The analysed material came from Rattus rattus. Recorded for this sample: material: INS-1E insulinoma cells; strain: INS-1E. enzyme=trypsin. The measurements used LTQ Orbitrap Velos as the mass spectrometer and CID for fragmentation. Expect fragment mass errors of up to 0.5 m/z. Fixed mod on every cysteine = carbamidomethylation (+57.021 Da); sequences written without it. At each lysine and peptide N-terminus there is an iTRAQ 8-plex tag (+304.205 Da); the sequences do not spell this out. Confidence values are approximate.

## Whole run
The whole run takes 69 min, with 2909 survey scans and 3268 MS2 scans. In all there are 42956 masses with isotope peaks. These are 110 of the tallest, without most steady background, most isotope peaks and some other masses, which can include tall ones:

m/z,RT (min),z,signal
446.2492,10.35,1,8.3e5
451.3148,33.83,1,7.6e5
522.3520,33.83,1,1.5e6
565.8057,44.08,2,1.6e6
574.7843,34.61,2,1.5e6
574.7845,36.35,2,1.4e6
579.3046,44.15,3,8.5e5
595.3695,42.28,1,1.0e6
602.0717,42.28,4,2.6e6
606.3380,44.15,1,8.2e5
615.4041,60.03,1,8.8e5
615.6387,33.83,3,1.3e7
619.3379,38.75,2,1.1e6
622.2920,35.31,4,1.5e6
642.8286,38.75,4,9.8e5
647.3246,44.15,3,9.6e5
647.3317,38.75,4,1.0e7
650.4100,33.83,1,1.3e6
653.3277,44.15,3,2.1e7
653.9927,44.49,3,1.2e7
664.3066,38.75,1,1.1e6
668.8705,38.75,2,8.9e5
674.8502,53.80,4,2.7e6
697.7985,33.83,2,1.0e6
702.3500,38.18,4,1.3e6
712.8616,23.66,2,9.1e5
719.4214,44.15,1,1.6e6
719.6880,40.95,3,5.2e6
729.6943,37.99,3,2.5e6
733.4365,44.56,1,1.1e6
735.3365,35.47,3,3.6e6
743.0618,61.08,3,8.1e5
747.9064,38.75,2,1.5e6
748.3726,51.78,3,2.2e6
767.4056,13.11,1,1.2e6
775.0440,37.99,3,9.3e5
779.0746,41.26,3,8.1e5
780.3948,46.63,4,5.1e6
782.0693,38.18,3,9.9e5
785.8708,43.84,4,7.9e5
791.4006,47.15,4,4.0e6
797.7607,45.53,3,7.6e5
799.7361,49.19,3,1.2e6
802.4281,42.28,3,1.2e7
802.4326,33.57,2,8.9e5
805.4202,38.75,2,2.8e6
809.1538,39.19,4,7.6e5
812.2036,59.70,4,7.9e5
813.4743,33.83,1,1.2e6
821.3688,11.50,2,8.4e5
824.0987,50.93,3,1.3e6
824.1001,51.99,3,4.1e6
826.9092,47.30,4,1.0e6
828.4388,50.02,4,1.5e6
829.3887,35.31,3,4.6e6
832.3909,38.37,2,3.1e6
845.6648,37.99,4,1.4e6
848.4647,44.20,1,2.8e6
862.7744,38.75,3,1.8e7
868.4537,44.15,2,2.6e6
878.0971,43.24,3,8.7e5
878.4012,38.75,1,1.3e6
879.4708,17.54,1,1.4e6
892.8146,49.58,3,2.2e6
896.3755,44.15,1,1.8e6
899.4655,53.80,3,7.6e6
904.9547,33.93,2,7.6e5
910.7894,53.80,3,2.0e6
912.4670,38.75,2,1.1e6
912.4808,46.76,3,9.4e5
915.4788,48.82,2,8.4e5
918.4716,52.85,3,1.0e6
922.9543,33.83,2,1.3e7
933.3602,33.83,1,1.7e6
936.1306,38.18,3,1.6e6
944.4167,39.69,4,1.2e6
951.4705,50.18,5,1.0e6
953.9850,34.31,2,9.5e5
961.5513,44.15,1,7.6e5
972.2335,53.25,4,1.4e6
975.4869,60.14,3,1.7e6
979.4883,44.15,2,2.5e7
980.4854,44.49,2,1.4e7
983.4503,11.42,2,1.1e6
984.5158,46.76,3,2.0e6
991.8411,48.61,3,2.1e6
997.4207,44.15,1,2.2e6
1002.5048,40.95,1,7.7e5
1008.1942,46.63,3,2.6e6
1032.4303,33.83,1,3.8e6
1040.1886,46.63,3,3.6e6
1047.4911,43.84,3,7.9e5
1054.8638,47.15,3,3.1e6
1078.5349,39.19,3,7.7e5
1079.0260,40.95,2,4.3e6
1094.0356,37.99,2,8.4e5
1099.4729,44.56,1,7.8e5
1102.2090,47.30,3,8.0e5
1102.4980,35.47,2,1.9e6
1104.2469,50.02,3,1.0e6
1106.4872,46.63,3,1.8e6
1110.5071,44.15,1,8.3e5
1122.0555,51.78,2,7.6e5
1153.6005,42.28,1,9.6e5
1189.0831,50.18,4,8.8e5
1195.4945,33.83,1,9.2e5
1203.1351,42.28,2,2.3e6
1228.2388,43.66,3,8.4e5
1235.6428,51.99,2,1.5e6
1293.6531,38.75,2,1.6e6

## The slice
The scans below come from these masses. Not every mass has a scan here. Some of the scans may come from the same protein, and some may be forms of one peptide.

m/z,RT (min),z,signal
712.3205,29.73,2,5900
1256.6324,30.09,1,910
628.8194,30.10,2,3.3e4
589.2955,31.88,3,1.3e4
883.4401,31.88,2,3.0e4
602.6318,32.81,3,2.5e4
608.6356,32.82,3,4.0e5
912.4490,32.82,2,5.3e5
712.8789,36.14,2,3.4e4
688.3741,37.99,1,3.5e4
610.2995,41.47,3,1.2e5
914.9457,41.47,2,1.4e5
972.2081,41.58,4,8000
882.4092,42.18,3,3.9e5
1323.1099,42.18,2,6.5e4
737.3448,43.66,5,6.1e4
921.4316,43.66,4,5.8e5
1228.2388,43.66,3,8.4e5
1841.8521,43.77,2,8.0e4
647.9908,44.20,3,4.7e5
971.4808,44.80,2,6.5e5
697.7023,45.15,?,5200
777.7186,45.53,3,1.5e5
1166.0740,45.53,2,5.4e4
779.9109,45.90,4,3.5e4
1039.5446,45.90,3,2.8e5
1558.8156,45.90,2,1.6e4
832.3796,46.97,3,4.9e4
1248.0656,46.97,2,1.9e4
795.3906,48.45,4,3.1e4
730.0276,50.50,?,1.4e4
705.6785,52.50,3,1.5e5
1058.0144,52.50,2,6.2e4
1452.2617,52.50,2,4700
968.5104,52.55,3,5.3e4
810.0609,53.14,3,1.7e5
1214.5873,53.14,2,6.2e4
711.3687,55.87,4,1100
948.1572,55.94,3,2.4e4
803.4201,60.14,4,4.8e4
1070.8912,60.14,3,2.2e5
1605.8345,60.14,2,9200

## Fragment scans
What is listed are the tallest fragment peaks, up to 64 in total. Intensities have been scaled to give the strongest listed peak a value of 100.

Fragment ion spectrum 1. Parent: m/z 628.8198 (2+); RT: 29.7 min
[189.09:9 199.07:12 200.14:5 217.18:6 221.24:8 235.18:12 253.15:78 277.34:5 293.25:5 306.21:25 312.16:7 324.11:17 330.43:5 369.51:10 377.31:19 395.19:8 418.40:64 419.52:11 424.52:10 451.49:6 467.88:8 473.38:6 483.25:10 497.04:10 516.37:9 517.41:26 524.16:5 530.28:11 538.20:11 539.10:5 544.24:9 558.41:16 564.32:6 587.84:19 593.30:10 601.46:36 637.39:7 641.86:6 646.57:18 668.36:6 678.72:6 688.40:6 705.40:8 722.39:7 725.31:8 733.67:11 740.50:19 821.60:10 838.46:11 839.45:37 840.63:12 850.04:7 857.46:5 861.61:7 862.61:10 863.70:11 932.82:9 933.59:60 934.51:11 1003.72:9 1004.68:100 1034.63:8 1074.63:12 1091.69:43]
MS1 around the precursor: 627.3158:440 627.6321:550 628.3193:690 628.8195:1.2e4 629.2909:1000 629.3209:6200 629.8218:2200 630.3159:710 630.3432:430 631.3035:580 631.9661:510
What each peak is:
m/z 253.15: y2
m/z 324.11: y3
m/z 395.19: y4
m/z 524.16: y5
m/z 740.50: y7
m/z 839.45: y8
m/z 418.40: b1
m/z 517.41: b2
m/z 646.57: b3
m/z 733.67: b4
m/z 862.61: b5
m/z 933.59: b6
m/z 1004.68: b7
m/z 1091.69: b8
m/z 235.18: y2-18
m/z 306.21: y3-18
m/z 593.30: y6-18
m/z 722.39: y7-18
m/z 419.52: b1 13C
m/z 840.63: y8 13C
m/z 934.51: b6 13C
Leading candidate: IVESEAASM(ox) (99%)
Protein: 26S proteasome non-ATPase regulatory subunit 10 (Psmd10, A0A8I5ZXW8, Rattus norvegicus)

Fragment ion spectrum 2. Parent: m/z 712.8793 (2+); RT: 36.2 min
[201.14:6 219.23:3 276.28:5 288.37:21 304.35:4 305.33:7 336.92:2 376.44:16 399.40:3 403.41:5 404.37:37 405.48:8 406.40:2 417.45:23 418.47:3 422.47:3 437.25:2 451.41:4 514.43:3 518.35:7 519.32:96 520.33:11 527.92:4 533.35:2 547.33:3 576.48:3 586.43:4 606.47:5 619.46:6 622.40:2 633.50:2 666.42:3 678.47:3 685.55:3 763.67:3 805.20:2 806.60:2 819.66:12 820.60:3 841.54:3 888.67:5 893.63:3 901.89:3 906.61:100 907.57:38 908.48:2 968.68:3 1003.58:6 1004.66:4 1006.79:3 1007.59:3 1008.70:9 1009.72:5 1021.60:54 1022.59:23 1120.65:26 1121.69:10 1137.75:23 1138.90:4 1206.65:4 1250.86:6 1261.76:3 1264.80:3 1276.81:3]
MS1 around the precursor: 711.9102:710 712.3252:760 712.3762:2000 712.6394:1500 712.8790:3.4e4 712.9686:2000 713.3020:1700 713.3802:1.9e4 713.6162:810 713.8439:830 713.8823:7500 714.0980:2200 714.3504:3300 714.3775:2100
What each peak is:
m/z 288.37: y2
m/z 417.45: y3
m/z 619.46: y5
m/z 819.66: y7
m/z 906.61: y8
m/z 1021.60: y9
m/z 404.37: b1
m/z 519.32: b2
m/z 606.47: b3
m/z 806.60: b5
m/z 893.63: b6
m/z 1008.70: b7
m/z 1137.75: b8
m/z 1250.86: b9
m/z 399.40: y3-18
m/z 514.43: y4-18
m/z 888.67: y8-18
m/z 1003.58: y9-18
m/z 1120.65: b8-17
m/z 376.44: a1
m/z 405.48: b1 13C
m/z 418.47: y3 13C
m/z 520.33: b2 13C
m/z 820.60: y7 13C
m/z 907.57: y8 13C
m/z 1009.72: b7 13C
m/z 1022.59: y9 13C
m/z 1121.69: b8-17 13C
m/z 1138.90: b8 13C
Leading candidate: VN(deam)SSLSDELR (99%)
Protein: ARF GTPase-activating protein GIT1 (Git1, Q9Z272, Rattus norvegicus)

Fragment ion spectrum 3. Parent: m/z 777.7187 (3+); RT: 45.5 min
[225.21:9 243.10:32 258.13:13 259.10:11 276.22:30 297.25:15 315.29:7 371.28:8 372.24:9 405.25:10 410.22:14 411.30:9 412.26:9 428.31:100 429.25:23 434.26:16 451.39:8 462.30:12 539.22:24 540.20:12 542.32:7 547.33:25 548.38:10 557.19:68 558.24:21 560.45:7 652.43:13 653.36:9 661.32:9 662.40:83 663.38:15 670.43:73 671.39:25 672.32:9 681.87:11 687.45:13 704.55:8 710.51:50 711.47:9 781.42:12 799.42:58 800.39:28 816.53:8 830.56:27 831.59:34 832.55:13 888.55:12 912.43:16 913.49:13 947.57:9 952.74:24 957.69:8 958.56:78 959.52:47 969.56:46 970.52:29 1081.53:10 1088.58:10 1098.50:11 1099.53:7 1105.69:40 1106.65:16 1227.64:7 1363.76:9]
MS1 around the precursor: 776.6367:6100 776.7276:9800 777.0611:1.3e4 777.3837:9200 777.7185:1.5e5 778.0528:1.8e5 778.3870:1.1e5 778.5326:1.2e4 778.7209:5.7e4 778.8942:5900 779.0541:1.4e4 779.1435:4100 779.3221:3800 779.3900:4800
What each peak is:
m/z 243.10: y2
m/z 371.28: y3
m/z 428.31: y4
m/z 557.19: y5
m/z 670.43: y6
m/z 799.42: y7
m/z 912.43: y8
m/z 969.56: y9
m/z 1098.50: y10
m/z 687.45: y12^2
m/z 434.26: b1
m/z 547.33: b2
m/z 662.40: b3
m/z 830.56: b5
m/z 958.56: b6
m/z 1105.69: b7
m/z 681.87: b9^2
m/z 710.51: b10^2
m/z 831.59: b12^2
m/z 952.74: b14^2
m/z 225.21: y2-18
m/z 410.22: y4-18
m/z 539.22: y5-18
m/z 652.43: y6-18
m/z 781.42: y7-18
m/z 1081.53: y10-17
m/z 1088.58: b17^2 or b7-17
m/z 429.25: y4 13C
m/z 548.38: b2 13C
m/z 558.24: y5 13C
m/z 663.38: b3 13C
m/z 671.39: y6 13C
m/z 800.39: y7 13C
m/z 959.52: b6 13C
m/z 970.52: y9 13C
m/z 1099.53: y10 13C
m/z 1106.65: b7 13C
Leading candidate: ELDPAQFQEGLELEGQSH (99%)
Protein: Osmosensitive cation channel TMEM63C (Tmem63c, D3ZNF5, Rattus norvegicus)

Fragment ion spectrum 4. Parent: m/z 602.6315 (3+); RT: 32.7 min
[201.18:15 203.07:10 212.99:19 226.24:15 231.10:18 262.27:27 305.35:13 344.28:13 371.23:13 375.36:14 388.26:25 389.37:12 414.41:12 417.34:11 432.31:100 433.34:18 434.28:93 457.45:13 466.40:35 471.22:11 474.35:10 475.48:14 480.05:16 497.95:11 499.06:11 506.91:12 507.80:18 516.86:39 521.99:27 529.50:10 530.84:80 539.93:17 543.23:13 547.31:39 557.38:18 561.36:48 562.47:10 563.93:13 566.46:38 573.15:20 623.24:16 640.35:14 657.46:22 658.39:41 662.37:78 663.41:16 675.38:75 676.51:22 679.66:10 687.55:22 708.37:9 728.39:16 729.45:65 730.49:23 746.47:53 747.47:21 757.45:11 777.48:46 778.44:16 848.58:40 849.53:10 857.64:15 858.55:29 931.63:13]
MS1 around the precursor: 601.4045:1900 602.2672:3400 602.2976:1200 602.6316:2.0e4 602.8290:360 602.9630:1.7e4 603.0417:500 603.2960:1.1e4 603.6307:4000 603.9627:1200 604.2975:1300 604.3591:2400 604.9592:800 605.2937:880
What each peak is:
m/z 262.27: y2
m/z 375.36: y3
m/z 432.31: y4
m/z 561.36: y5
m/z 675.38: y6
m/z 746.47: y7
m/z 480.05: y9^2
m/z 573.15: y11^2
m/z 434.28: b1
m/z 547.31: b2
m/z 662.37: b3
m/z 777.48: b4
m/z 848.58: b5
m/z 530.84: b7^2
m/z 566.46: b8^2
m/z 658.39: y6-17
m/z 521.99: b7-18^2
m/z 433.34: y4 13C
m/z 562.47: y5 13C
m/z 663.41: b3 13C
m/z 676.51: y6 13C
m/z 747.47: y7 13C
m/z 778.44: b4 13C
m/z 849.53: b5 13C
Leading candidate: ELDDAT(-h2o)EANEGLSR (70%); alternatively ELDDATE(-h2o)ANEGLSR (20%)
The fragments leave the site open.
Protein: Myosin-10 (Myh10, Q9JLT0, Rattus norvegicus)

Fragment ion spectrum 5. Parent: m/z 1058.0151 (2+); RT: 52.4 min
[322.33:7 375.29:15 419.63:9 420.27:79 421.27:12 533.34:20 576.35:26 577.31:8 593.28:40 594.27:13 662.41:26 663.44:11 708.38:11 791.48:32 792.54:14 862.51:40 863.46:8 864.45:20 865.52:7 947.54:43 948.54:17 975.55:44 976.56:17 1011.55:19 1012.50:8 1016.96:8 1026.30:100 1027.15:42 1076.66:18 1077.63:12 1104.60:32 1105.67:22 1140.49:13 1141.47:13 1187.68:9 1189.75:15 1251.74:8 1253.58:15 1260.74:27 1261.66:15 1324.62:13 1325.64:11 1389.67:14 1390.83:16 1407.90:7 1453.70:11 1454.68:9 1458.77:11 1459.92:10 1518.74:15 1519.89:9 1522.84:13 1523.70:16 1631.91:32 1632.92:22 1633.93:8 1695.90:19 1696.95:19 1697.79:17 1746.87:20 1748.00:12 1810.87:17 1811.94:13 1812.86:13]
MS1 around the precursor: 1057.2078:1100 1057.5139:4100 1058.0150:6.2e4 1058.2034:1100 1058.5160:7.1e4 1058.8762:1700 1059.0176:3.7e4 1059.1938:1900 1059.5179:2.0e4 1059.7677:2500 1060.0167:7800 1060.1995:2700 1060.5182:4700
What each peak is:
m/z 375.29: y3
m/z 593.28: y4
m/z 708.38: y5
m/z 864.45: y7
m/z 1011.55: y8
m/z 1140.49: y9
m/z 1253.58: y10
m/z 1324.62: y11
m/z 1453.70: y12
m/z 1695.90: y14
m/z 420.27: b1
m/z 533.34: b2
m/z 662.41: b3
m/z 791.48: b4
m/z 862.51: b5
m/z 975.55: b6
m/z 1104.60: b7
m/z 1251.74: b8
m/z 1407.90: b10
m/z 1522.84: b11
m/z 576.35: y4-17
m/z 1389.67: b10-18
m/z 947.54: a6
m/z 421.27: b1 13C
m/z 577.31: y4-17 13C
m/z 594.27: y4 13C
m/z 663.44: b3 13C
m/z 792.54: b4 13C
m/z 863.46: b5 13C
m/z 865.52: y7 13C
m/z 976.56: b6 13C
m/z 1012.50: y8 13C
m/z 1105.67: b7 13C
m/z 1325.64: y11 13C
m/z 1454.68: y12 13C
m/z 1696.95: y14 13C
Leading candidate: DLEEALEM(ox)GVDW(diox)SLR (90%)
Protein: RNA-splicing ligase RtcB homolog (Rtcb, Q6AYT3, Rattus norvegicus)

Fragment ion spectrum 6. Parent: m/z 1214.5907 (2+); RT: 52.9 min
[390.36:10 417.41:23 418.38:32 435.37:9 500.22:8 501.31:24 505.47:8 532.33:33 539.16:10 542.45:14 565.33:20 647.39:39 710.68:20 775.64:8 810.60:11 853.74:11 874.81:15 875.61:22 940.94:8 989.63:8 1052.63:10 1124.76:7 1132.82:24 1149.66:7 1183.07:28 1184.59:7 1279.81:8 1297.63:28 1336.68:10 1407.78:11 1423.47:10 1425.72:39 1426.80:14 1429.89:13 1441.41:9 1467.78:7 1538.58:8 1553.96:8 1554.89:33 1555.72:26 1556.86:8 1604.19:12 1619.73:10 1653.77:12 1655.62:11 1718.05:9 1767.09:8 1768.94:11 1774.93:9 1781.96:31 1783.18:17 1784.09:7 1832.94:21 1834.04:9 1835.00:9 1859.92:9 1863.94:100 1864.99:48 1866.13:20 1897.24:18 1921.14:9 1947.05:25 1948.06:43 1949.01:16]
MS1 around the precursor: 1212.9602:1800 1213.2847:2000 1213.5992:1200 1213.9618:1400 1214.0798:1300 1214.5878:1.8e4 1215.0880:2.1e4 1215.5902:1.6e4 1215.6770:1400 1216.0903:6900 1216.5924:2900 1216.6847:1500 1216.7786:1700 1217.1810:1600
What each peak is:
m/z 417.41: y3
m/z 532.33: y4
m/z 647.39: y5
m/z 875.61: y7
m/z 989.63: y8
m/z 1149.66: y9
m/z 1425.72: y11
m/z 1554.89: y12
m/z 1653.77: y13
m/z 1767.09: y14
m/z 1863.94: y15
m/z 418.38: b1
m/z 565.33: b2
m/z 775.64: b4
m/z 874.81: b5
m/z 1132.82: b7
m/z 1279.81: b8
m/z 1553.96: b10
m/z 1781.96: b12
m/z 1897.24: b13
m/z 1407.78: y11-18
m/z 390.36: a1
m/z 1426.80: y11 13C
m/z 1555.72: y12 13C
m/z 1864.99: y15 13C
Leading candidate: LM(ox)PLVEEFCNLDDDELR (99%)
Protein: Cullin-associated NEDD8-dissociated protein 2 (Cand2, Q9R0L4, Rattus norvegicus)

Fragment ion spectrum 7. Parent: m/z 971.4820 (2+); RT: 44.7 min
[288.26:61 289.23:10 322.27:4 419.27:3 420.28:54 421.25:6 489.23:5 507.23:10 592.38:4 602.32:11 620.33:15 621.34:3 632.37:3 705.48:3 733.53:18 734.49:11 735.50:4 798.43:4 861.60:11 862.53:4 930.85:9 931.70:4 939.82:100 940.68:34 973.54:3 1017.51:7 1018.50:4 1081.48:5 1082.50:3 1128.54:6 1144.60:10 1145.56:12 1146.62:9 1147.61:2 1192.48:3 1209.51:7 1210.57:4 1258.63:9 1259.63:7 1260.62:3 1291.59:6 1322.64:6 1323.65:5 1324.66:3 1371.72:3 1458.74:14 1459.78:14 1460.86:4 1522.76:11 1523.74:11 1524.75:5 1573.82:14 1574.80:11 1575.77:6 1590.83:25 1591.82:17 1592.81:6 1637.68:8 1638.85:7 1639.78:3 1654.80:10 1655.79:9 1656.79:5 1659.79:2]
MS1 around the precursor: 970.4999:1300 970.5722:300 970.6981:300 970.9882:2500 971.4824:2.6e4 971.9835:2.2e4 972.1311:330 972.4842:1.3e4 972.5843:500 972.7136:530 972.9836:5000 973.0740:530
What each peak is:
m/z 288.26: y2
m/z 798.43: y6
m/z 1081.48: y9
m/z 1209.51: y10
m/z 1322.64: y11
m/z 1522.76: y13
m/z 420.28: b1
m/z 507.23: b2
m/z 620.33: b3
m/z 733.53: b4
m/z 861.60: b5
m/z 1144.60: b8
m/z 1291.59: b9
m/z 1654.80: b12
m/z 1192.48: y10-17
m/z 489.23: b2-18
m/z 602.32: b3-18
m/z 1637.68: b12-17
m/z 592.38: a3
m/z 705.48: a4
m/z 421.25: b1 13C
m/z 621.34: b3 13C
m/z 734.49: b4 13C
m/z 862.53: b5 13C
m/z 1082.50: y9 13C
m/z 1210.57: y10 13C
m/z 1323.65: y11 13C
m/z 1523.74: y13 13C
m/z 1638.85: b12-17 13C
m/z 1655.79: b12 13C
Leading candidate: DSLLQD(-h2o)GEFTM(ox)DLR (75%); alternatively DSLLQDGE(-h2o)FTM(ox)DLR (15%)
The fragments leave the site open.
Protein: Profilin-1 (Pfn1, P62963, Rattus norvegicus)

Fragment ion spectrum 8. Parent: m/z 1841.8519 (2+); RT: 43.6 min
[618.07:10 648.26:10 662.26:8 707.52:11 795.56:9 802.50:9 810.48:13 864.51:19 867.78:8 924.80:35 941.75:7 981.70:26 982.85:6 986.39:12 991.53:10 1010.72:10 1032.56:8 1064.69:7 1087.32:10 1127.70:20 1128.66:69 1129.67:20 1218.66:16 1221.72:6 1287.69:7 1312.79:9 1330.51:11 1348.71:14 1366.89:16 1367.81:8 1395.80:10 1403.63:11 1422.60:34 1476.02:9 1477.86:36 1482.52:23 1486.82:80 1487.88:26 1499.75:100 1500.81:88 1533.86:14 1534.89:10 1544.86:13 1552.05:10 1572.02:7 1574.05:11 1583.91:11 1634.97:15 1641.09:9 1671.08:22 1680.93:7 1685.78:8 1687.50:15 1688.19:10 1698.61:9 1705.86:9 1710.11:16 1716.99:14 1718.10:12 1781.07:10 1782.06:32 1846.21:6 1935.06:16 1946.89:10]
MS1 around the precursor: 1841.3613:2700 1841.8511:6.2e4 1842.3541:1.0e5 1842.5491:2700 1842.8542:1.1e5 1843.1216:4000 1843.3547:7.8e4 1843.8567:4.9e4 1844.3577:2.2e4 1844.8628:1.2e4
What each peak is:
m/z 802.50: y7
m/z 1218.66: y13
m/z 1499.75: y16
m/z 924.80: b6
m/z 981.70: b7
m/z 1128.66: b8
m/z 1486.82: b12
m/z 1583.91: b13
m/z 1287.69: y14-18
m/z 1680.93: b15-17
m/z 982.85: b7 13C
m/z 1129.67: b8 13C
m/z 1487.88: b12 13C
m/z 1500.81: y16 13C
Leading candidate: LYQSAGGM(ox)PGGM(ox)PGGFPGGGAPPSGGASSGPTIEEVD (90%)
Protein: Heat shock cognate 71 kDa protein (Hspa8, P63018, Rattus norvegicus)

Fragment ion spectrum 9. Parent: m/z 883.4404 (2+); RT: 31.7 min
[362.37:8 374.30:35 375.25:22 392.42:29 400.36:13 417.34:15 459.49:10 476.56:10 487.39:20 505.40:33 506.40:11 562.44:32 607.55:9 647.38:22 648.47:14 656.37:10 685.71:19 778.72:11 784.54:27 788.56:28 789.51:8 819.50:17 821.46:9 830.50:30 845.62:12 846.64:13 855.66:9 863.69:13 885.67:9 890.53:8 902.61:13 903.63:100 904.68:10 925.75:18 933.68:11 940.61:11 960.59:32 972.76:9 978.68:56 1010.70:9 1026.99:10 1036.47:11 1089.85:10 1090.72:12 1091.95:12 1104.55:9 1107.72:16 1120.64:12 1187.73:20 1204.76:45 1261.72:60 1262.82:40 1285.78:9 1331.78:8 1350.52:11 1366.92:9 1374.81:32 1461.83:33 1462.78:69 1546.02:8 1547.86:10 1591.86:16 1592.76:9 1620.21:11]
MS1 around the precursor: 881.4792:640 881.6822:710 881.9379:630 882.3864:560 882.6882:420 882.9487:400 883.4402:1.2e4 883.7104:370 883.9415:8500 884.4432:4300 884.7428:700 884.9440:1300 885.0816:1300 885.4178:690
What each peak is:
m/z 417.34: y3
m/z 647.38: y5
m/z 863.69: y7
m/z 978.68: y8
m/z 1107.72: y9
m/z 1204.76: y10
m/z 1261.72: y11
m/z 1374.81: y12
m/z 392.42: b1
m/z 505.40: b2
m/z 562.44: b3
m/z 788.56: b5
m/z 903.63: b6
m/z 1462.78: b11
m/z 1591.86: b12
m/z 400.36: y3-17
m/z 845.62: y7-18
m/z 1187.73: y10-17
m/z 487.39: b2-18
m/z 885.67: b6-18
m/z 972.76: b7-18
m/z 1331.78: b10-18
m/z 506.40: b2 13C
m/z 789.51: b5 13C
m/z 904.68: b6 13C
m/z 1262.82: y11 13C
m/z 1592.76: b12 13C
Leading candidate: SLGPEN(deam)SETELER (98%)
Protein: Shootin-1 (Shtn1, A0MZ67, Rattus norvegicus)

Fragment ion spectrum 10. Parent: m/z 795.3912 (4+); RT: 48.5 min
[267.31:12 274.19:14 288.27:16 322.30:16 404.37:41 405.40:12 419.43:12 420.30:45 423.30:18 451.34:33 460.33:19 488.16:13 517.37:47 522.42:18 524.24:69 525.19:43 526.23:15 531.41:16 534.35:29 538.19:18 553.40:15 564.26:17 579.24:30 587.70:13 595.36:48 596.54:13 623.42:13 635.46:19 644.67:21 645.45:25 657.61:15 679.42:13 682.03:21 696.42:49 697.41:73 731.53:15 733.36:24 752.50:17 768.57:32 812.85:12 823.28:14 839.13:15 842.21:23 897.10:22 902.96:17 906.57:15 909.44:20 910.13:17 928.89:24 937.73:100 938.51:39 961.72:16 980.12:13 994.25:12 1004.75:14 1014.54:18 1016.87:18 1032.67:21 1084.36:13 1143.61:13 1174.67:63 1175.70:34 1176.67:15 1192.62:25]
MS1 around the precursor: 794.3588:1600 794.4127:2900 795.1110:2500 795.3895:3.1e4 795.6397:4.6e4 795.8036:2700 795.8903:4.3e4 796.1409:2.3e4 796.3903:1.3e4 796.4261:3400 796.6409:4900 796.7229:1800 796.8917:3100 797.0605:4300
What each peak is:
m/z 322.30: y2
m/z 423.30: y3
m/z 524.24: y4
m/z 595.36: y5
m/z 696.42: y6
m/z 1143.61: y9
m/z 937.73: y17^2
m/z 994.25: y18^2
m/z 404.37: b1
m/z 517.37: b2
m/z 645.45: b3
m/z 1192.62: b8
m/z 1174.67: b8-18
m/z 839.13: b14-18^2
m/z 405.40: b1 13C
m/z 596.54: y5 13C
m/z 1175.70: b8-18 13C
Leading candidate: VLQEDDTSLGSSSADLLQW(diox)TTATTM(ox)R (35%); alternatively anything else (65%)
Protein: NBAS subunit of NRZ tethering complex (Nbas, F1M0U5, Rattus norvegicus), if the peptide is right

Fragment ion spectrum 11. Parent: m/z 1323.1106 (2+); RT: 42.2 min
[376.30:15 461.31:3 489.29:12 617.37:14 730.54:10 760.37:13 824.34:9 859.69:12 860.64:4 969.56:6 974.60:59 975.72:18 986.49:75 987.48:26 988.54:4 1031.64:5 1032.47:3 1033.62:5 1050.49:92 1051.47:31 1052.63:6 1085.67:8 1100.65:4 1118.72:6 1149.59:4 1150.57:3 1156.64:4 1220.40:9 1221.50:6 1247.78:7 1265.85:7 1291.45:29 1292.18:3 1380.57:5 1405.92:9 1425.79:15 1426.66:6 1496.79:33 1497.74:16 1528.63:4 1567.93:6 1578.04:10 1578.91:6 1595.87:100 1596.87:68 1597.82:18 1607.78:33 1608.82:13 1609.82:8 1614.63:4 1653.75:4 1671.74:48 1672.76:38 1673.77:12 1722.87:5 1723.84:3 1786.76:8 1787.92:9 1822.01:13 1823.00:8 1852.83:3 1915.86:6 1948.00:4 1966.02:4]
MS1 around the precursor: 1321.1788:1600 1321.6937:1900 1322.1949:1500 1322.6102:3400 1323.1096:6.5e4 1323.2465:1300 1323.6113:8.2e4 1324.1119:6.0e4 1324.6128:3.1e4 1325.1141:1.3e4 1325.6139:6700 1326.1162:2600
What each peak is:
m/z 824.34: y7
m/z 1050.49: y9
m/z 1149.59: y10
m/z 1220.40: y11
m/z 1380.57: y12
m/z 1614.63: y14
m/z 1671.74: y15
m/z 1786.76: y16
m/z 1915.86: y17
m/z 376.30: b1
m/z 489.29: b2
m/z 617.37: b3
m/z 730.54: b4
m/z 859.69: b5
m/z 974.60: b6
m/z 1031.64: b7
m/z 1118.72: b8
m/z 1265.85: b9
m/z 1425.79: b10
m/z 1496.79: b11
m/z 1595.87: b12
m/z 1822.01: b14
m/z 1966.02: b16
m/z 1653.75: y15-18
m/z 1100.65: b8-18
m/z 1247.78: b9-18
m/z 1948.00: b16-18
m/z 461.31: a2
m/z 1567.93: a12
m/z 860.64: b5 13C
m/z 975.72: b6 13C
m/z 1051.47: y9 13C
m/z 1221.50: y11 13C
m/z 1426.66: b10 13C
m/z 1497.74: b11 13C
m/z 1596.87: b12 13C
m/z 1672.76: y15 13C
m/z 1787.92: y16 13C
m/z 1823.00: b14 13C
Leading candidate: ALQLEDGSFCAVPEGSENDM(ox)R (99%)
Protein: Geranylgeranyl transferase type-1 subunit beta (Pggt1b, P53610, Rattus norvegicus)

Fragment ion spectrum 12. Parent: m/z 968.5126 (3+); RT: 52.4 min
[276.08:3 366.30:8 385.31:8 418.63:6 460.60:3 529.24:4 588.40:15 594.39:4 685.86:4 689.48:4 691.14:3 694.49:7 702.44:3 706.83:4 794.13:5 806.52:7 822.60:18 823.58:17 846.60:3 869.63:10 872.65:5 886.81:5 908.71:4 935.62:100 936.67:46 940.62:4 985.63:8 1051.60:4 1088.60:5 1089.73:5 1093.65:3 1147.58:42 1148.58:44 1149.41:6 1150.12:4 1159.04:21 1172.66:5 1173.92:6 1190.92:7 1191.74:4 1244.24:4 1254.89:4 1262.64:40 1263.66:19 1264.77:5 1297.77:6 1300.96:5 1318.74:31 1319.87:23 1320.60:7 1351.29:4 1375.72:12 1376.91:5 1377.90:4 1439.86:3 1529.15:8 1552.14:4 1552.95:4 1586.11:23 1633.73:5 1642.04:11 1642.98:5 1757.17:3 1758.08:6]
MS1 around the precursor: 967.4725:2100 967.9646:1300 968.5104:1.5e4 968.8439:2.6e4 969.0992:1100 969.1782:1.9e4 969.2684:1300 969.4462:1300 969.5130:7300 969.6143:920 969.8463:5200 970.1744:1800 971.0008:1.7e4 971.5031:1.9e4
What each peak is:
m/z 588.40: y5
m/z 1147.58: y10
m/z 1262.64: y11
m/z 1375.72: y12
m/z 1586.11: y14
m/z 694.49: b3
m/z 822.60: b4
m/z 935.62: b5
m/z 1190.92: b8
m/z 1318.74: b9
m/z 1642.04: b12
m/z 1757.17: b13
m/z 1159.04: b18^2
m/z 1172.66: b8-18
m/z 1191.74: b8 13C
m/z 1263.66: y11 13C
m/z 1319.87: b9 13C
m/z 1376.91: y12 13C
m/z 1642.98: b12 13C
Leading candidate: EM(ox)IQLPGTQPILDPSDFLGLQDR (99%)
Protein: NADPH:adrenodoxin oxidoreductase, mitochondrial (Fdxr, P56522, Rattus norvegicus)

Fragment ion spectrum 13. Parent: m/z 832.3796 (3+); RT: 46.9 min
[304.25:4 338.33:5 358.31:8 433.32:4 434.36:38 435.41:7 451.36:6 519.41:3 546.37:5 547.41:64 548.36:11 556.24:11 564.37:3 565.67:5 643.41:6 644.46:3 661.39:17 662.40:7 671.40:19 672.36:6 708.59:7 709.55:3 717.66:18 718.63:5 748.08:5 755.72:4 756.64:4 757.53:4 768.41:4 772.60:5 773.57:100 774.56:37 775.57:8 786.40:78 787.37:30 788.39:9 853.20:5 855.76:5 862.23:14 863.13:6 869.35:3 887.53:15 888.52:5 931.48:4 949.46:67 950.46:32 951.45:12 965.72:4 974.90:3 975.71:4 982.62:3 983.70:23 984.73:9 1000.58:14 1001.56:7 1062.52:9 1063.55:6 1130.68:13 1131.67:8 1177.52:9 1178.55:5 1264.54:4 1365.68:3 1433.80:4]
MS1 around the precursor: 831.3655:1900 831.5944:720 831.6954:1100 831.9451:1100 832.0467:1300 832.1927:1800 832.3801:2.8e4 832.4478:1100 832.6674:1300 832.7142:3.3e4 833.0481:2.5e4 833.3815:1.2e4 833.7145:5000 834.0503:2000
What each peak is:
m/z 304.25: y2
m/z 717.66: y6
m/z 974.90: y17^2
m/z 434.36: b1
m/z 547.41: b2
m/z 519.41: a2
m/z 548.36: b2 13C
m/z 718.63: y6 13C
Leading candidate: ELADVLM(ox)DPPM(ox)DDQPGMER (85%); alternatively anything else (15%)
Protein: RAB GTPase activating protein 1 (Rabgap1, D3ZX42, Rattus norvegicus)

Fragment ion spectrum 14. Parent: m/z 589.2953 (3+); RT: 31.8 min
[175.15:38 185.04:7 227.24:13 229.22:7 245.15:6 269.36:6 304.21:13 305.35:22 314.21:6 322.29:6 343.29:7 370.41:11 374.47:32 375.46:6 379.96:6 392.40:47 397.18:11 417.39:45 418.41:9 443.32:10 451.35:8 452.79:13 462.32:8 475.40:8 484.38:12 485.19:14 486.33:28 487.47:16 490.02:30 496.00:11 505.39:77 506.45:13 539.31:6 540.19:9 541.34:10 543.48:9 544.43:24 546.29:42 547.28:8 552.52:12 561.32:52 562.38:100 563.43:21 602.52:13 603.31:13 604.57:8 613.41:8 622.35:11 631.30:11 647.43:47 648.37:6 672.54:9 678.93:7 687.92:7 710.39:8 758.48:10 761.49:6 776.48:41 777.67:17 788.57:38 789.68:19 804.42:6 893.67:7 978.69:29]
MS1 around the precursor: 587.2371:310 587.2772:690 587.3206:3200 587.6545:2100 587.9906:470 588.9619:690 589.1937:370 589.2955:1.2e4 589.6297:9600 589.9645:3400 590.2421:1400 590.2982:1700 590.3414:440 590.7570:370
The same neutral mass as scan 9, in a different charge state and at about the same time. Recurring here: that scan's b1, b2, b3, b5, y3, y5 and y8.
What each peak is:
m/z 175.15: y1
m/z 304.21: y2
m/z 417.39: y3
m/z 546.29: y4
m/z 647.43: y5
m/z 776.48: y6
m/z 978.69: y8
m/z 490.02: y8^2
m/z 631.30: y11^2
m/z 687.92: y12^2
m/z 392.40: b1
m/z 505.39: b2
m/z 562.38: b3
m/z 788.57: b5
m/z 496.00: b7^2
m/z 379.96: y6-18^2
m/z 678.93: y12-18^2
m/z 544.43: b3-18
m/z 443.32: b6-18^2
m/z 418.41: y3 13C
m/z 506.45: b2 13C
m/z 547.28: y4 13C
m/z 563.43: b3 13C
m/z 648.37: y5 13C
m/z 777.67: y6 13C
m/z 789.68: b5 13C
Leading candidate: SLGPEN(deam)SETELER (85%); alternatively anything else (15%)
Protein: Shootin-1 (Shtn1, A0MZ67, Rattus norvegicus)

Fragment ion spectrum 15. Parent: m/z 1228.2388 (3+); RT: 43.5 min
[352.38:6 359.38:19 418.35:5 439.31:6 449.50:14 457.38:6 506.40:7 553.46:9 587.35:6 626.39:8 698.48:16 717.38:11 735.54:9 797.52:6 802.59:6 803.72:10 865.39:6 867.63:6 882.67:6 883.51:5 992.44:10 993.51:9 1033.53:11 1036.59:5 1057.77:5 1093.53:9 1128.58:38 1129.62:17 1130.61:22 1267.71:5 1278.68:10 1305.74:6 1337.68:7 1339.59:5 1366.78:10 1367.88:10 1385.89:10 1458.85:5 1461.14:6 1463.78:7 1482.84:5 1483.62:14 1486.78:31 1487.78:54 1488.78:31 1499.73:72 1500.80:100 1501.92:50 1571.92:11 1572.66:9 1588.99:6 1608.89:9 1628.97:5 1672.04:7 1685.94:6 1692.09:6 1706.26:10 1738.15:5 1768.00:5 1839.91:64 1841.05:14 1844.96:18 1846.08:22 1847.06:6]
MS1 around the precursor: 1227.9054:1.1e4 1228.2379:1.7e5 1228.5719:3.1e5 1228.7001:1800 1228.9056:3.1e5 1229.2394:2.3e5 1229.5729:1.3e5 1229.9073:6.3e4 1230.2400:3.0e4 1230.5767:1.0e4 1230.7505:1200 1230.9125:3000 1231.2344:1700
Same neutral mass as scan 8, at another charge and at about the same time. The peaks in common include scan 8's b8, b12, y7 and y16.
What each peak is:
m/z 802.59: y7
m/z 1033.53: y10
m/z 1305.74: y14
m/z 1499.73: y16
m/z 418.35: b1
m/z 867.63: b5
m/z 1128.58: b8
m/z 1339.59: b11
m/z 1486.78: b12
m/z 1844.96: b16
m/z 553.46: a2
m/z 1458.85: a12
m/z 1129.62: b8 13C
m/z 1846.08: b16 13C
Leading candidate: LYQSAGGM(ox)PGGM(ox)PGGFPGGGAPPSGGASSGPTIEEVD (90%)
Protein: Heat shock cognate 71 kDa protein (Hspa8, P63018, Rattus norvegicus)

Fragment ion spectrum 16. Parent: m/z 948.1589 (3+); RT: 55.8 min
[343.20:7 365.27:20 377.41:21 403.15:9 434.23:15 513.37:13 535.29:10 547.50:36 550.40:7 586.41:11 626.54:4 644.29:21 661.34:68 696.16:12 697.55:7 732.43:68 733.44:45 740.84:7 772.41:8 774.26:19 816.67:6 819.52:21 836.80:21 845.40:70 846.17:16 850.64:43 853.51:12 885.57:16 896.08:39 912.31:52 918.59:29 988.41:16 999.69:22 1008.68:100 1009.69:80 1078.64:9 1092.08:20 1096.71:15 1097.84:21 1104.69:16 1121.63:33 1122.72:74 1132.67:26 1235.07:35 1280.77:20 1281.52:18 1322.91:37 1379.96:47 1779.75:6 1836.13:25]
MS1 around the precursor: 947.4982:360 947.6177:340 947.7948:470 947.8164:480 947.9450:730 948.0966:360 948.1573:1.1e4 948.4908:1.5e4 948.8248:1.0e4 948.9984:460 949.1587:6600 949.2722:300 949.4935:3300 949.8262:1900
What each peak is:
m/z 377.41: y3
m/z 434.23: y4
m/z 547.50: y5
m/z 661.34: y6
m/z 732.43: y7
m/z 845.40: y8
m/z 1008.68: y9
m/z 1121.63: y10
m/z 1235.07: y11
m/z 1096.71: b8
m/z 1280.77: b10
m/z 1379.96: b11
m/z 999.69: b16^2
m/z 1104.69: y10-17
m/z 819.52: b6-18
m/z 1078.64: b8-18
m/z 1009.69: y9 13C
Leading candidate: DGSTATCVLAVDNILYIANLGDSR (99%)
Protein: Integrin-linked kinase-associated serine/threonine phosphatase 2C (Ilkap, Q9Z1Z6, Rattus norvegicus)

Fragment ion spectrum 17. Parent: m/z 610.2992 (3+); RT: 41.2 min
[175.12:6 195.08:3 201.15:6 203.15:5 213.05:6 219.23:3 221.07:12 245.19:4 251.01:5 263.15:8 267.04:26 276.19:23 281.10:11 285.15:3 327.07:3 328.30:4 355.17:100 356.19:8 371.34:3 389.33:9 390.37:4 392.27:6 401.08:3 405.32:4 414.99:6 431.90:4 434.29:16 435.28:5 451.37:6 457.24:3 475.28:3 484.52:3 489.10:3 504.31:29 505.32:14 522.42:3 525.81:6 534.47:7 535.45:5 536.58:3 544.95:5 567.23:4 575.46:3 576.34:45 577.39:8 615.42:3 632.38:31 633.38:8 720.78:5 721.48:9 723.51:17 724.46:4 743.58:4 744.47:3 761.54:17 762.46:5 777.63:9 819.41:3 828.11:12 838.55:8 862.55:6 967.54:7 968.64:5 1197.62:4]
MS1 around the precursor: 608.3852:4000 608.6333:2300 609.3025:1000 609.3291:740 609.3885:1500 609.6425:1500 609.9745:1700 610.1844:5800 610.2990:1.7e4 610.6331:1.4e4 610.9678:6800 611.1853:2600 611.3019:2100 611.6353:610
What each peak is:
m/z 175.12: y1
m/z 276.19: y2
m/z 389.33: y3
m/z 504.31: y4
m/z 632.38: y5
m/z 761.54: y6
m/z 862.55: y7
m/z 431.90: y7^2
m/z 434.29: b1
m/z 576.34: b3
m/z 723.51: b4
m/z 838.55: b5
m/z 967.54: b6
m/z 1197.62: b8
m/z 777.63: b11^2
m/z 828.11: b12^2
m/z 371.34: y3-18
m/z 475.28: b6-18^2
m/z 525.81: b7-18^2
m/z 435.28: b1 13C
m/z 577.39: b3 13C
m/z 633.38: y5 13C
m/z 724.46: b4 13C
m/z 762.46: y6 13C
m/z 968.64: b6 13C
Leading candidate: EAAFDETEQDLTR (99%)
Protein: RNA helicase (Rig1, A0A8I6GKW7, Rattus norvegicus)

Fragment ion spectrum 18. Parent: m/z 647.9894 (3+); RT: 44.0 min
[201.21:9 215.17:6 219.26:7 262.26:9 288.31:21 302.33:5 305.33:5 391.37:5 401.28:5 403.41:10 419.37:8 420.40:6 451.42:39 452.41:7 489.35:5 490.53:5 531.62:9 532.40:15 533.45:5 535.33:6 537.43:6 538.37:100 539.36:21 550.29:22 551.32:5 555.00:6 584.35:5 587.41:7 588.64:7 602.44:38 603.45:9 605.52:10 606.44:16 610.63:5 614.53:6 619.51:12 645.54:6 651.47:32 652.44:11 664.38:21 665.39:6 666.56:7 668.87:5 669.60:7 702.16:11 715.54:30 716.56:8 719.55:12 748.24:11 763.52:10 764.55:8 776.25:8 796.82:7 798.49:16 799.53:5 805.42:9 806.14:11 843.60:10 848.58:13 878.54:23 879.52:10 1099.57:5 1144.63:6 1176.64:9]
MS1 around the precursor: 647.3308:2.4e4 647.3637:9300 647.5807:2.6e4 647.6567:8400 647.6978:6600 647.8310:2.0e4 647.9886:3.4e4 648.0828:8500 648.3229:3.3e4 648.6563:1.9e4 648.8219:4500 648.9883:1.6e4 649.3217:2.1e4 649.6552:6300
What each peak is:
m/z 288.31: y2
m/z 403.41: y3
m/z 651.47: y5
m/z 798.49: y6
m/z 1099.57: y9
m/z 614.53: y10^2
m/z 489.35: b2
m/z 602.44: b3
m/z 715.54: b4
m/z 843.60: b5
m/z 1144.63: b8
m/z 532.40: y4-18
m/z 605.52: y10-18^2
m/z 584.35: b3-18
m/z 550.29: y4 or y9^2
m/z 533.45: y4-18 13C
m/z 603.45: b3 13C
m/z 652.44: y5 13C
m/z 716.56: b4 13C
m/z 799.53: y6 13C
Leading candidate: DS(-h2o)LLQDGEFTM(ox)DLR (60%); alternatively D(-h2o)SLLQDGEFTM(ox)DLR (30%)
The fragments leave the site open.
Protein: Profilin-1 (Pfn1, P62963, Rattus norvegicus)

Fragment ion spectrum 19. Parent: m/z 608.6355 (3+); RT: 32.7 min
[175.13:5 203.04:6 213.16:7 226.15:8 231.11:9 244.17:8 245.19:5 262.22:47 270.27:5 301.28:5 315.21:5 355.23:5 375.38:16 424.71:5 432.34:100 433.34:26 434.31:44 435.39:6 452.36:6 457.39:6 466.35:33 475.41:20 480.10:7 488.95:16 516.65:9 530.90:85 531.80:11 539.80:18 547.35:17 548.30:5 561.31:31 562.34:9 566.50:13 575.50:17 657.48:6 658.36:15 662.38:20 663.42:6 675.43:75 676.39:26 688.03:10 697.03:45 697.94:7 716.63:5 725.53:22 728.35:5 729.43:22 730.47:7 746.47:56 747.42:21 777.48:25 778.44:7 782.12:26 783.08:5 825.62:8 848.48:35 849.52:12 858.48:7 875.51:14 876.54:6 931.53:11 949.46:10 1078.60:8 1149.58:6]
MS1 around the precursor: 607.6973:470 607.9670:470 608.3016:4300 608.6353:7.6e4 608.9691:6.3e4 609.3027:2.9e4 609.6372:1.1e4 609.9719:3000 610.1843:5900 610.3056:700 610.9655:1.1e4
What each peak is:
m/z 175.13: y1
m/z 262.22: y2
m/z 375.38: y3
m/z 432.34: y4
m/z 561.31: y5
m/z 675.43: y6
m/z 746.47: y7
m/z 875.51: y8
m/z 488.95: y9^2
m/z 434.31: b1
m/z 547.35: b2
m/z 662.38: b3
m/z 777.48: b4
m/z 848.48: b5
m/z 949.46: b6
m/z 475.41: b6^2
m/z 1078.60: b7
m/z 539.80: b7^2
m/z 1149.58: b8
m/z 575.50: b8^2
m/z 697.03: b10^2
m/z 725.53: b11^2
m/z 782.12: b12^2
m/z 825.62: b13^2
m/z 244.17: y2-18
m/z 657.48: y6-18
m/z 658.36: y6-17
m/z 729.43: y7-17
m/z 858.48: y8-17
m/z 931.53: b6-18
m/z 530.90: b7-18^2
m/z 566.50: b8-18^2
m/z 688.03: b10-18^2
m/z 433.34: y4 13C
m/z 435.39: b1 13C
m/z 548.30: b2 13C
m/z 562.34: y5 13C
m/z 663.42: b3 13C
m/z 676.39: y6 13C
m/z 730.47: y7-17 13C
m/z 747.42: y7 13C
m/z 778.44: b4 13C
m/z 849.52: b5 13C
m/z 876.54: y8 13C
Leading candidate: ELDDATEANEGLSR (99%)
Protein: Myosin-10 (Myh10, Q9JLT0, Rattus norvegicus)

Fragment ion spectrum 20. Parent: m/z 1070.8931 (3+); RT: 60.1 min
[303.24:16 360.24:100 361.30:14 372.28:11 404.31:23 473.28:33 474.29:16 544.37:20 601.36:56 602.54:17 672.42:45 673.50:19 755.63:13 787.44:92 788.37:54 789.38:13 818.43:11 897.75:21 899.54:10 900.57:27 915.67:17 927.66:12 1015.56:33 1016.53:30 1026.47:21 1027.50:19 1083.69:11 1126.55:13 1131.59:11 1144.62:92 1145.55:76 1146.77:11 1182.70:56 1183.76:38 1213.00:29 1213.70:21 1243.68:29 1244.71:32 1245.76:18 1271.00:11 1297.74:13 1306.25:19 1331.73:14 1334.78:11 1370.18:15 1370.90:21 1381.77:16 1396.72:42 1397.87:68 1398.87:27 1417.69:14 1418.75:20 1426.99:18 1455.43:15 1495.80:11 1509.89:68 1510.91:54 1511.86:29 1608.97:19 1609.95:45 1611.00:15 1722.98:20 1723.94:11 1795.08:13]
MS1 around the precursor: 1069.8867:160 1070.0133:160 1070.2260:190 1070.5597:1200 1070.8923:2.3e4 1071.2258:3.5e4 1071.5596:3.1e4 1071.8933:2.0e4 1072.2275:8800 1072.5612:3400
What each peak is:
m/z 303.24: y2
m/z 360.24: y3
m/z 473.28: y4
m/z 544.37: y5
m/z 601.36: y6
m/z 672.42: y7
m/z 787.44: y8
m/z 900.57: y9
m/z 1015.56: y10
m/z 1144.62: y11
m/z 1243.68: y12
m/z 1417.69: y14
m/z 404.31: b1
m/z 1026.47: b6
m/z 1083.69: b7
m/z 1182.70: b8
m/z 1297.74: b9
m/z 1396.72: b10
m/z 1509.89: b11
m/z 755.63: b11^2
m/z 1608.97: b12
m/z 1722.98: b13
m/z 897.75: b14^2
m/z 1213.00: b20^2
m/z 1370.18: b24^2
m/z 1126.55: y11-18
m/z 361.30: y3 13C
m/z 602.54: y6 13C
m/z 673.50: y7 13C
m/z 788.37: y8 13C
m/z 1145.55: y11 13C
m/z 1183.76: b8 13C
m/z 1510.91: b11 13C
m/z 1723.94: b13 13C
Leading candidate: VAEFFQGVDVIVNASSVEDIDAGAIGQR (99%)
Protein: Drebrin (Dbn1, Q07266, Rattus norvegicus)

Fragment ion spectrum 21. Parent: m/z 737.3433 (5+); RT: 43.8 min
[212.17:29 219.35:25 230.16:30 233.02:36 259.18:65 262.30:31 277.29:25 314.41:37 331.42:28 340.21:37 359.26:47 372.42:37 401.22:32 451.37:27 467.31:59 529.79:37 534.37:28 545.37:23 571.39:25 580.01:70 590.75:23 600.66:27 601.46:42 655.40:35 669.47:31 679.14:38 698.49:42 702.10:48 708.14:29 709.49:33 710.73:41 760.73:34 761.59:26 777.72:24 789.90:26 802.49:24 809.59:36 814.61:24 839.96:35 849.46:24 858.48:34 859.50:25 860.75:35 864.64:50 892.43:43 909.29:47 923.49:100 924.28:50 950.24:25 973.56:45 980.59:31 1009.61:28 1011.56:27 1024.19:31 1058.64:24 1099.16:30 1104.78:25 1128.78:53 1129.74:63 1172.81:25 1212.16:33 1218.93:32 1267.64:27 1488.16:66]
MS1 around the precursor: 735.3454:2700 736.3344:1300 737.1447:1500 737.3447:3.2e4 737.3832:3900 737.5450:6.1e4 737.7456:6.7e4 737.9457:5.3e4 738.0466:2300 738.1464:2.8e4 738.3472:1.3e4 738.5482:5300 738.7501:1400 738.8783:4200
What each peak is:
m/z 233.02: y2
m/z 802.49: y7
m/z 709.49: b3
m/z 849.46: b5-18 or b15^2
Leading candidate: LYQSAGGM(ox)PGGM(ox)PGGFPGGGAPPSGGASSGPTIEEVD (60%); alternatively anything else (40%)
Protein: Heat shock cognate 71 kDa protein (Hspa8, P63018, Rattus norvegicus), if the peptide is right

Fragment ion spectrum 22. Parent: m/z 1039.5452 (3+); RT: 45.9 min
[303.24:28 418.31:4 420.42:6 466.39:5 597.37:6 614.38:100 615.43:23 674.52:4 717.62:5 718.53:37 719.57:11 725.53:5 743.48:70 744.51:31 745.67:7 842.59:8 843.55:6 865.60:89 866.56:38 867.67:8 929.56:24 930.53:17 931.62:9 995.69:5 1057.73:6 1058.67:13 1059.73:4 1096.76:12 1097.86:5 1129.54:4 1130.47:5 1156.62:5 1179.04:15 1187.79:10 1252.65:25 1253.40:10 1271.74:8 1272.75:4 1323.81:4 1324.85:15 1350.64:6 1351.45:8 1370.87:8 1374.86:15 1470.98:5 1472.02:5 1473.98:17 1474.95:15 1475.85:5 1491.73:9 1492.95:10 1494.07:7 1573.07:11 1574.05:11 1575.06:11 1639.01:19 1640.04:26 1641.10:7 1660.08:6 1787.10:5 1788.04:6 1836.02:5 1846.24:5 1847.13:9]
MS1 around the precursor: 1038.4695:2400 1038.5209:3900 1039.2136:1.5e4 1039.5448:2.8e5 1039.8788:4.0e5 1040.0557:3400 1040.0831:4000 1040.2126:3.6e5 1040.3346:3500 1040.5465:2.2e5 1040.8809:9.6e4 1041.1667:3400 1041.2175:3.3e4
What each peak is:
m/z 303.24: y2
m/z 418.31: y3
m/z 614.38: y5
m/z 743.48: y6
m/z 842.59: y7
m/z 929.56: y8
m/z 1057.73: y9
m/z 1156.62: y10
m/z 1271.74: y11
m/z 1370.87: y12
m/z 420.42: b1
m/z 718.53: b4
m/z 865.60: b5
m/z 1374.86: b10
m/z 1473.98: b11
m/z 1573.07: b12
m/z 1660.08: b13
m/z 1846.24: b15
m/z 1252.65: b21^2
m/z 597.37: y5-17
m/z 725.53: y6-18
m/z 1179.04: b20-18^2
m/z 1187.79: b20^2 or b8-17
m/z 615.43: y5 13C
m/z 719.57: b4 13C
m/z 744.51: y6 13C
m/z 843.55: y7 13C
m/z 866.56: b5 13C
m/z 930.53: y8 13C
m/z 1272.75: y11 13C
m/z 1474.95: b11 13C
m/z 1574.05: b12 13C
Leading candidate: DQAVFPQNGLVVSSVDVQSVEPVDQR (99%)
Protein: Major vault protein (Mvp, Q62667, Rattus norvegicus)

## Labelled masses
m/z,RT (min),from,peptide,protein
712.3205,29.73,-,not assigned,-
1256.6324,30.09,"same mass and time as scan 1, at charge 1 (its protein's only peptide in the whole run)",IVESEAASM(ox),Psmd10 (rests on one peptide)
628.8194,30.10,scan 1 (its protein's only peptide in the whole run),IVESEAASM(ox),Psmd10 (rests on one peptide)
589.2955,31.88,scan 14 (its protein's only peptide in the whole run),SLGPEN(deam)SETELER,Shtn1 (rests on one peptide)
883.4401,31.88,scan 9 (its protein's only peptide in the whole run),SLGPEN(deam)SETELER,Shtn1 (rests on one peptide)
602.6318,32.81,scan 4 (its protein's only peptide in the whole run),ELDDAT(-h2o)EANEGLSR (site uncertain),Myh10 (rests on one peptide)
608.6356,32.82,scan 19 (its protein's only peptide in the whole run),ELDDATEANEGLSR,Myh10 (rests on one peptide)
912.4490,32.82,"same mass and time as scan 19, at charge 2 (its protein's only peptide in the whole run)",ELDDATEANEGLSR,Myh10 (rests on one peptide)
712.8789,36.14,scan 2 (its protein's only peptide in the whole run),VN(deam)SSLSDELR,Git1 (rests on one peptide)
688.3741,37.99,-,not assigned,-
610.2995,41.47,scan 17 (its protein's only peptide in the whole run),EAAFDETEQDLTR,Rig1 (rests on one peptide)
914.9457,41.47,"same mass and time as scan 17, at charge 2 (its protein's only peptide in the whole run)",EAAFDETEQDLTR,Rig1 (rests on one peptide)
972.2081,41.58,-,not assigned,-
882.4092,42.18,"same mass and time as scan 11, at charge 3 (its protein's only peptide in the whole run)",ALQLEDGSFCAVPEGSENDM(ox)R,Pggt1b (rests on one peptide)
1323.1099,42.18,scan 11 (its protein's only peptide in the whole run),ALQLEDGSFCAVPEGSENDM(ox)R,Pggt1b (rests on one peptide)
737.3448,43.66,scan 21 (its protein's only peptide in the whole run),LYQSAGGM(ox)PGGM(ox)PGGFPGGGAPPSGGASSGPTIEEVD (uncertain),"Hspa8, if the peptide is right (rests on one peptide)"
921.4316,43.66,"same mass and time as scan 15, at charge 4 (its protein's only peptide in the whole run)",LYQSAGGM(ox)PGGM(ox)PGGFPGGGAPPSGGASSGPTIEEVD,Hspa8 (rests on one peptide)
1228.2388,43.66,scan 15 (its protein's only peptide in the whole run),LYQSAGGM(ox)PGGM(ox)PGGFPGGGAPPSGGASSGPTIEEVD,Hspa8 (rests on one peptide)
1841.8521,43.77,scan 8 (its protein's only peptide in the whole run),LYQSAGGM(ox)PGGM(ox)PGGFPGGGAPPSGGASSGPTIEEVD,Hspa8 (rests on one peptide)
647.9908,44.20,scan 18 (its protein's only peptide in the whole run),DS(-h2o)LLQDGEFTM(ox)DLR (site uncertain),Pfn1 (rests on one peptide)
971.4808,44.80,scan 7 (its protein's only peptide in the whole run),DSLLQD(-h2o)GEFTM(ox)DLR (site uncertain),Pfn1 (rests on one peptide)
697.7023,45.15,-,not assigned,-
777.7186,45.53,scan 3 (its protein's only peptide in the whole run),ELDPAQFQEGLELEGQSH,Tmem63c (rests on one peptide)
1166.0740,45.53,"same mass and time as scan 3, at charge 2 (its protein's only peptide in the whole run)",ELDPAQFQEGLELEGQSH,Tmem63c (rests on one peptide)
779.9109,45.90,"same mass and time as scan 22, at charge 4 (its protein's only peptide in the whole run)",DQAVFPQNGLVVSSVDVQSVEPVDQR,Mvp (rests on one peptide)
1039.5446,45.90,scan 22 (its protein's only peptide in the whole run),DQAVFPQNGLVVSSVDVQSVEPVDQR,Mvp (rests on one peptide)
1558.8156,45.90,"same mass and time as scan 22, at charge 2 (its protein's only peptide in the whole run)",DQAVFPQNGLVVSSVDVQSVEPVDQR,Mvp (rests on one peptide)
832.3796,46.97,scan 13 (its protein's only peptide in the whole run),ELADVLM(ox)DPPM(ox)DDQPGMER,Rabgap1 (rests on one peptide)
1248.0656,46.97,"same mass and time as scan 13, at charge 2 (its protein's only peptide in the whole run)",ELADVLM(ox)DPPM(ox)DDQPGMER,Rabgap1 (rests on one peptide)
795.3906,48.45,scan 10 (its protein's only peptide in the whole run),VLQEDDTSLGSSSADLLQW(diox)TTATTM(ox)R (only a guess),"Nbas, if the peptide is right (rests on one peptide)"
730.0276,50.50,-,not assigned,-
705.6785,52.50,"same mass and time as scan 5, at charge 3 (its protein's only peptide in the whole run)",DLEEALEM(ox)GVDW(diox)SLR,Rtcb (rests on one peptide)
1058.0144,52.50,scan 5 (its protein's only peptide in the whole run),DLEEALEM(ox)GVDW(diox)SLR,Rtcb (rests on one peptide)
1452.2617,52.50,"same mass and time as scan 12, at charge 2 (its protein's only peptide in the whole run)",EM(ox)IQLPGTQPILDPSDFLGLQDR,Fdxr (rests on one peptide)
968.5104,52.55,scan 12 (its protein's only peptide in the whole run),EM(ox)IQLPGTQPILDPSDFLGLQDR,Fdxr (rests on one peptide)
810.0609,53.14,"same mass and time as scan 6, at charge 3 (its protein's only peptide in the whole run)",LM(ox)PLVEEFCNLDDDELR,Cand2 (rests on one peptide)
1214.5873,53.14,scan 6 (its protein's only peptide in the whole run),LM(ox)PLVEEFCNLDDDELR,Cand2 (rests on one peptide)
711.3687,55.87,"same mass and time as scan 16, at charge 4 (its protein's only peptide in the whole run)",DGSTATCVLAVDNILYIANLGDSR,Ilkap (rests on one peptide)
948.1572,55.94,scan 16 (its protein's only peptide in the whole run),DGSTATCVLAVDNILYIANLGDSR,Ilkap (rests on one peptide)
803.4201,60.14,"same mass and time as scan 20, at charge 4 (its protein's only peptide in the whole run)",VAEFFQGVDVIVNASSVEDIDAGAIGQR,Dbn1 (rests on one peptide)
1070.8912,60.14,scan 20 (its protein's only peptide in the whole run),VAEFFQGVDVIVNASSVEDIDAGAIGQR,Dbn1 (rests on one peptide)
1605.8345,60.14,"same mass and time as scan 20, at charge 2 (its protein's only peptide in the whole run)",VAEFFQGVDVIVNASSVEDIDAGAIGQR,Dbn1 (rests on one peptide)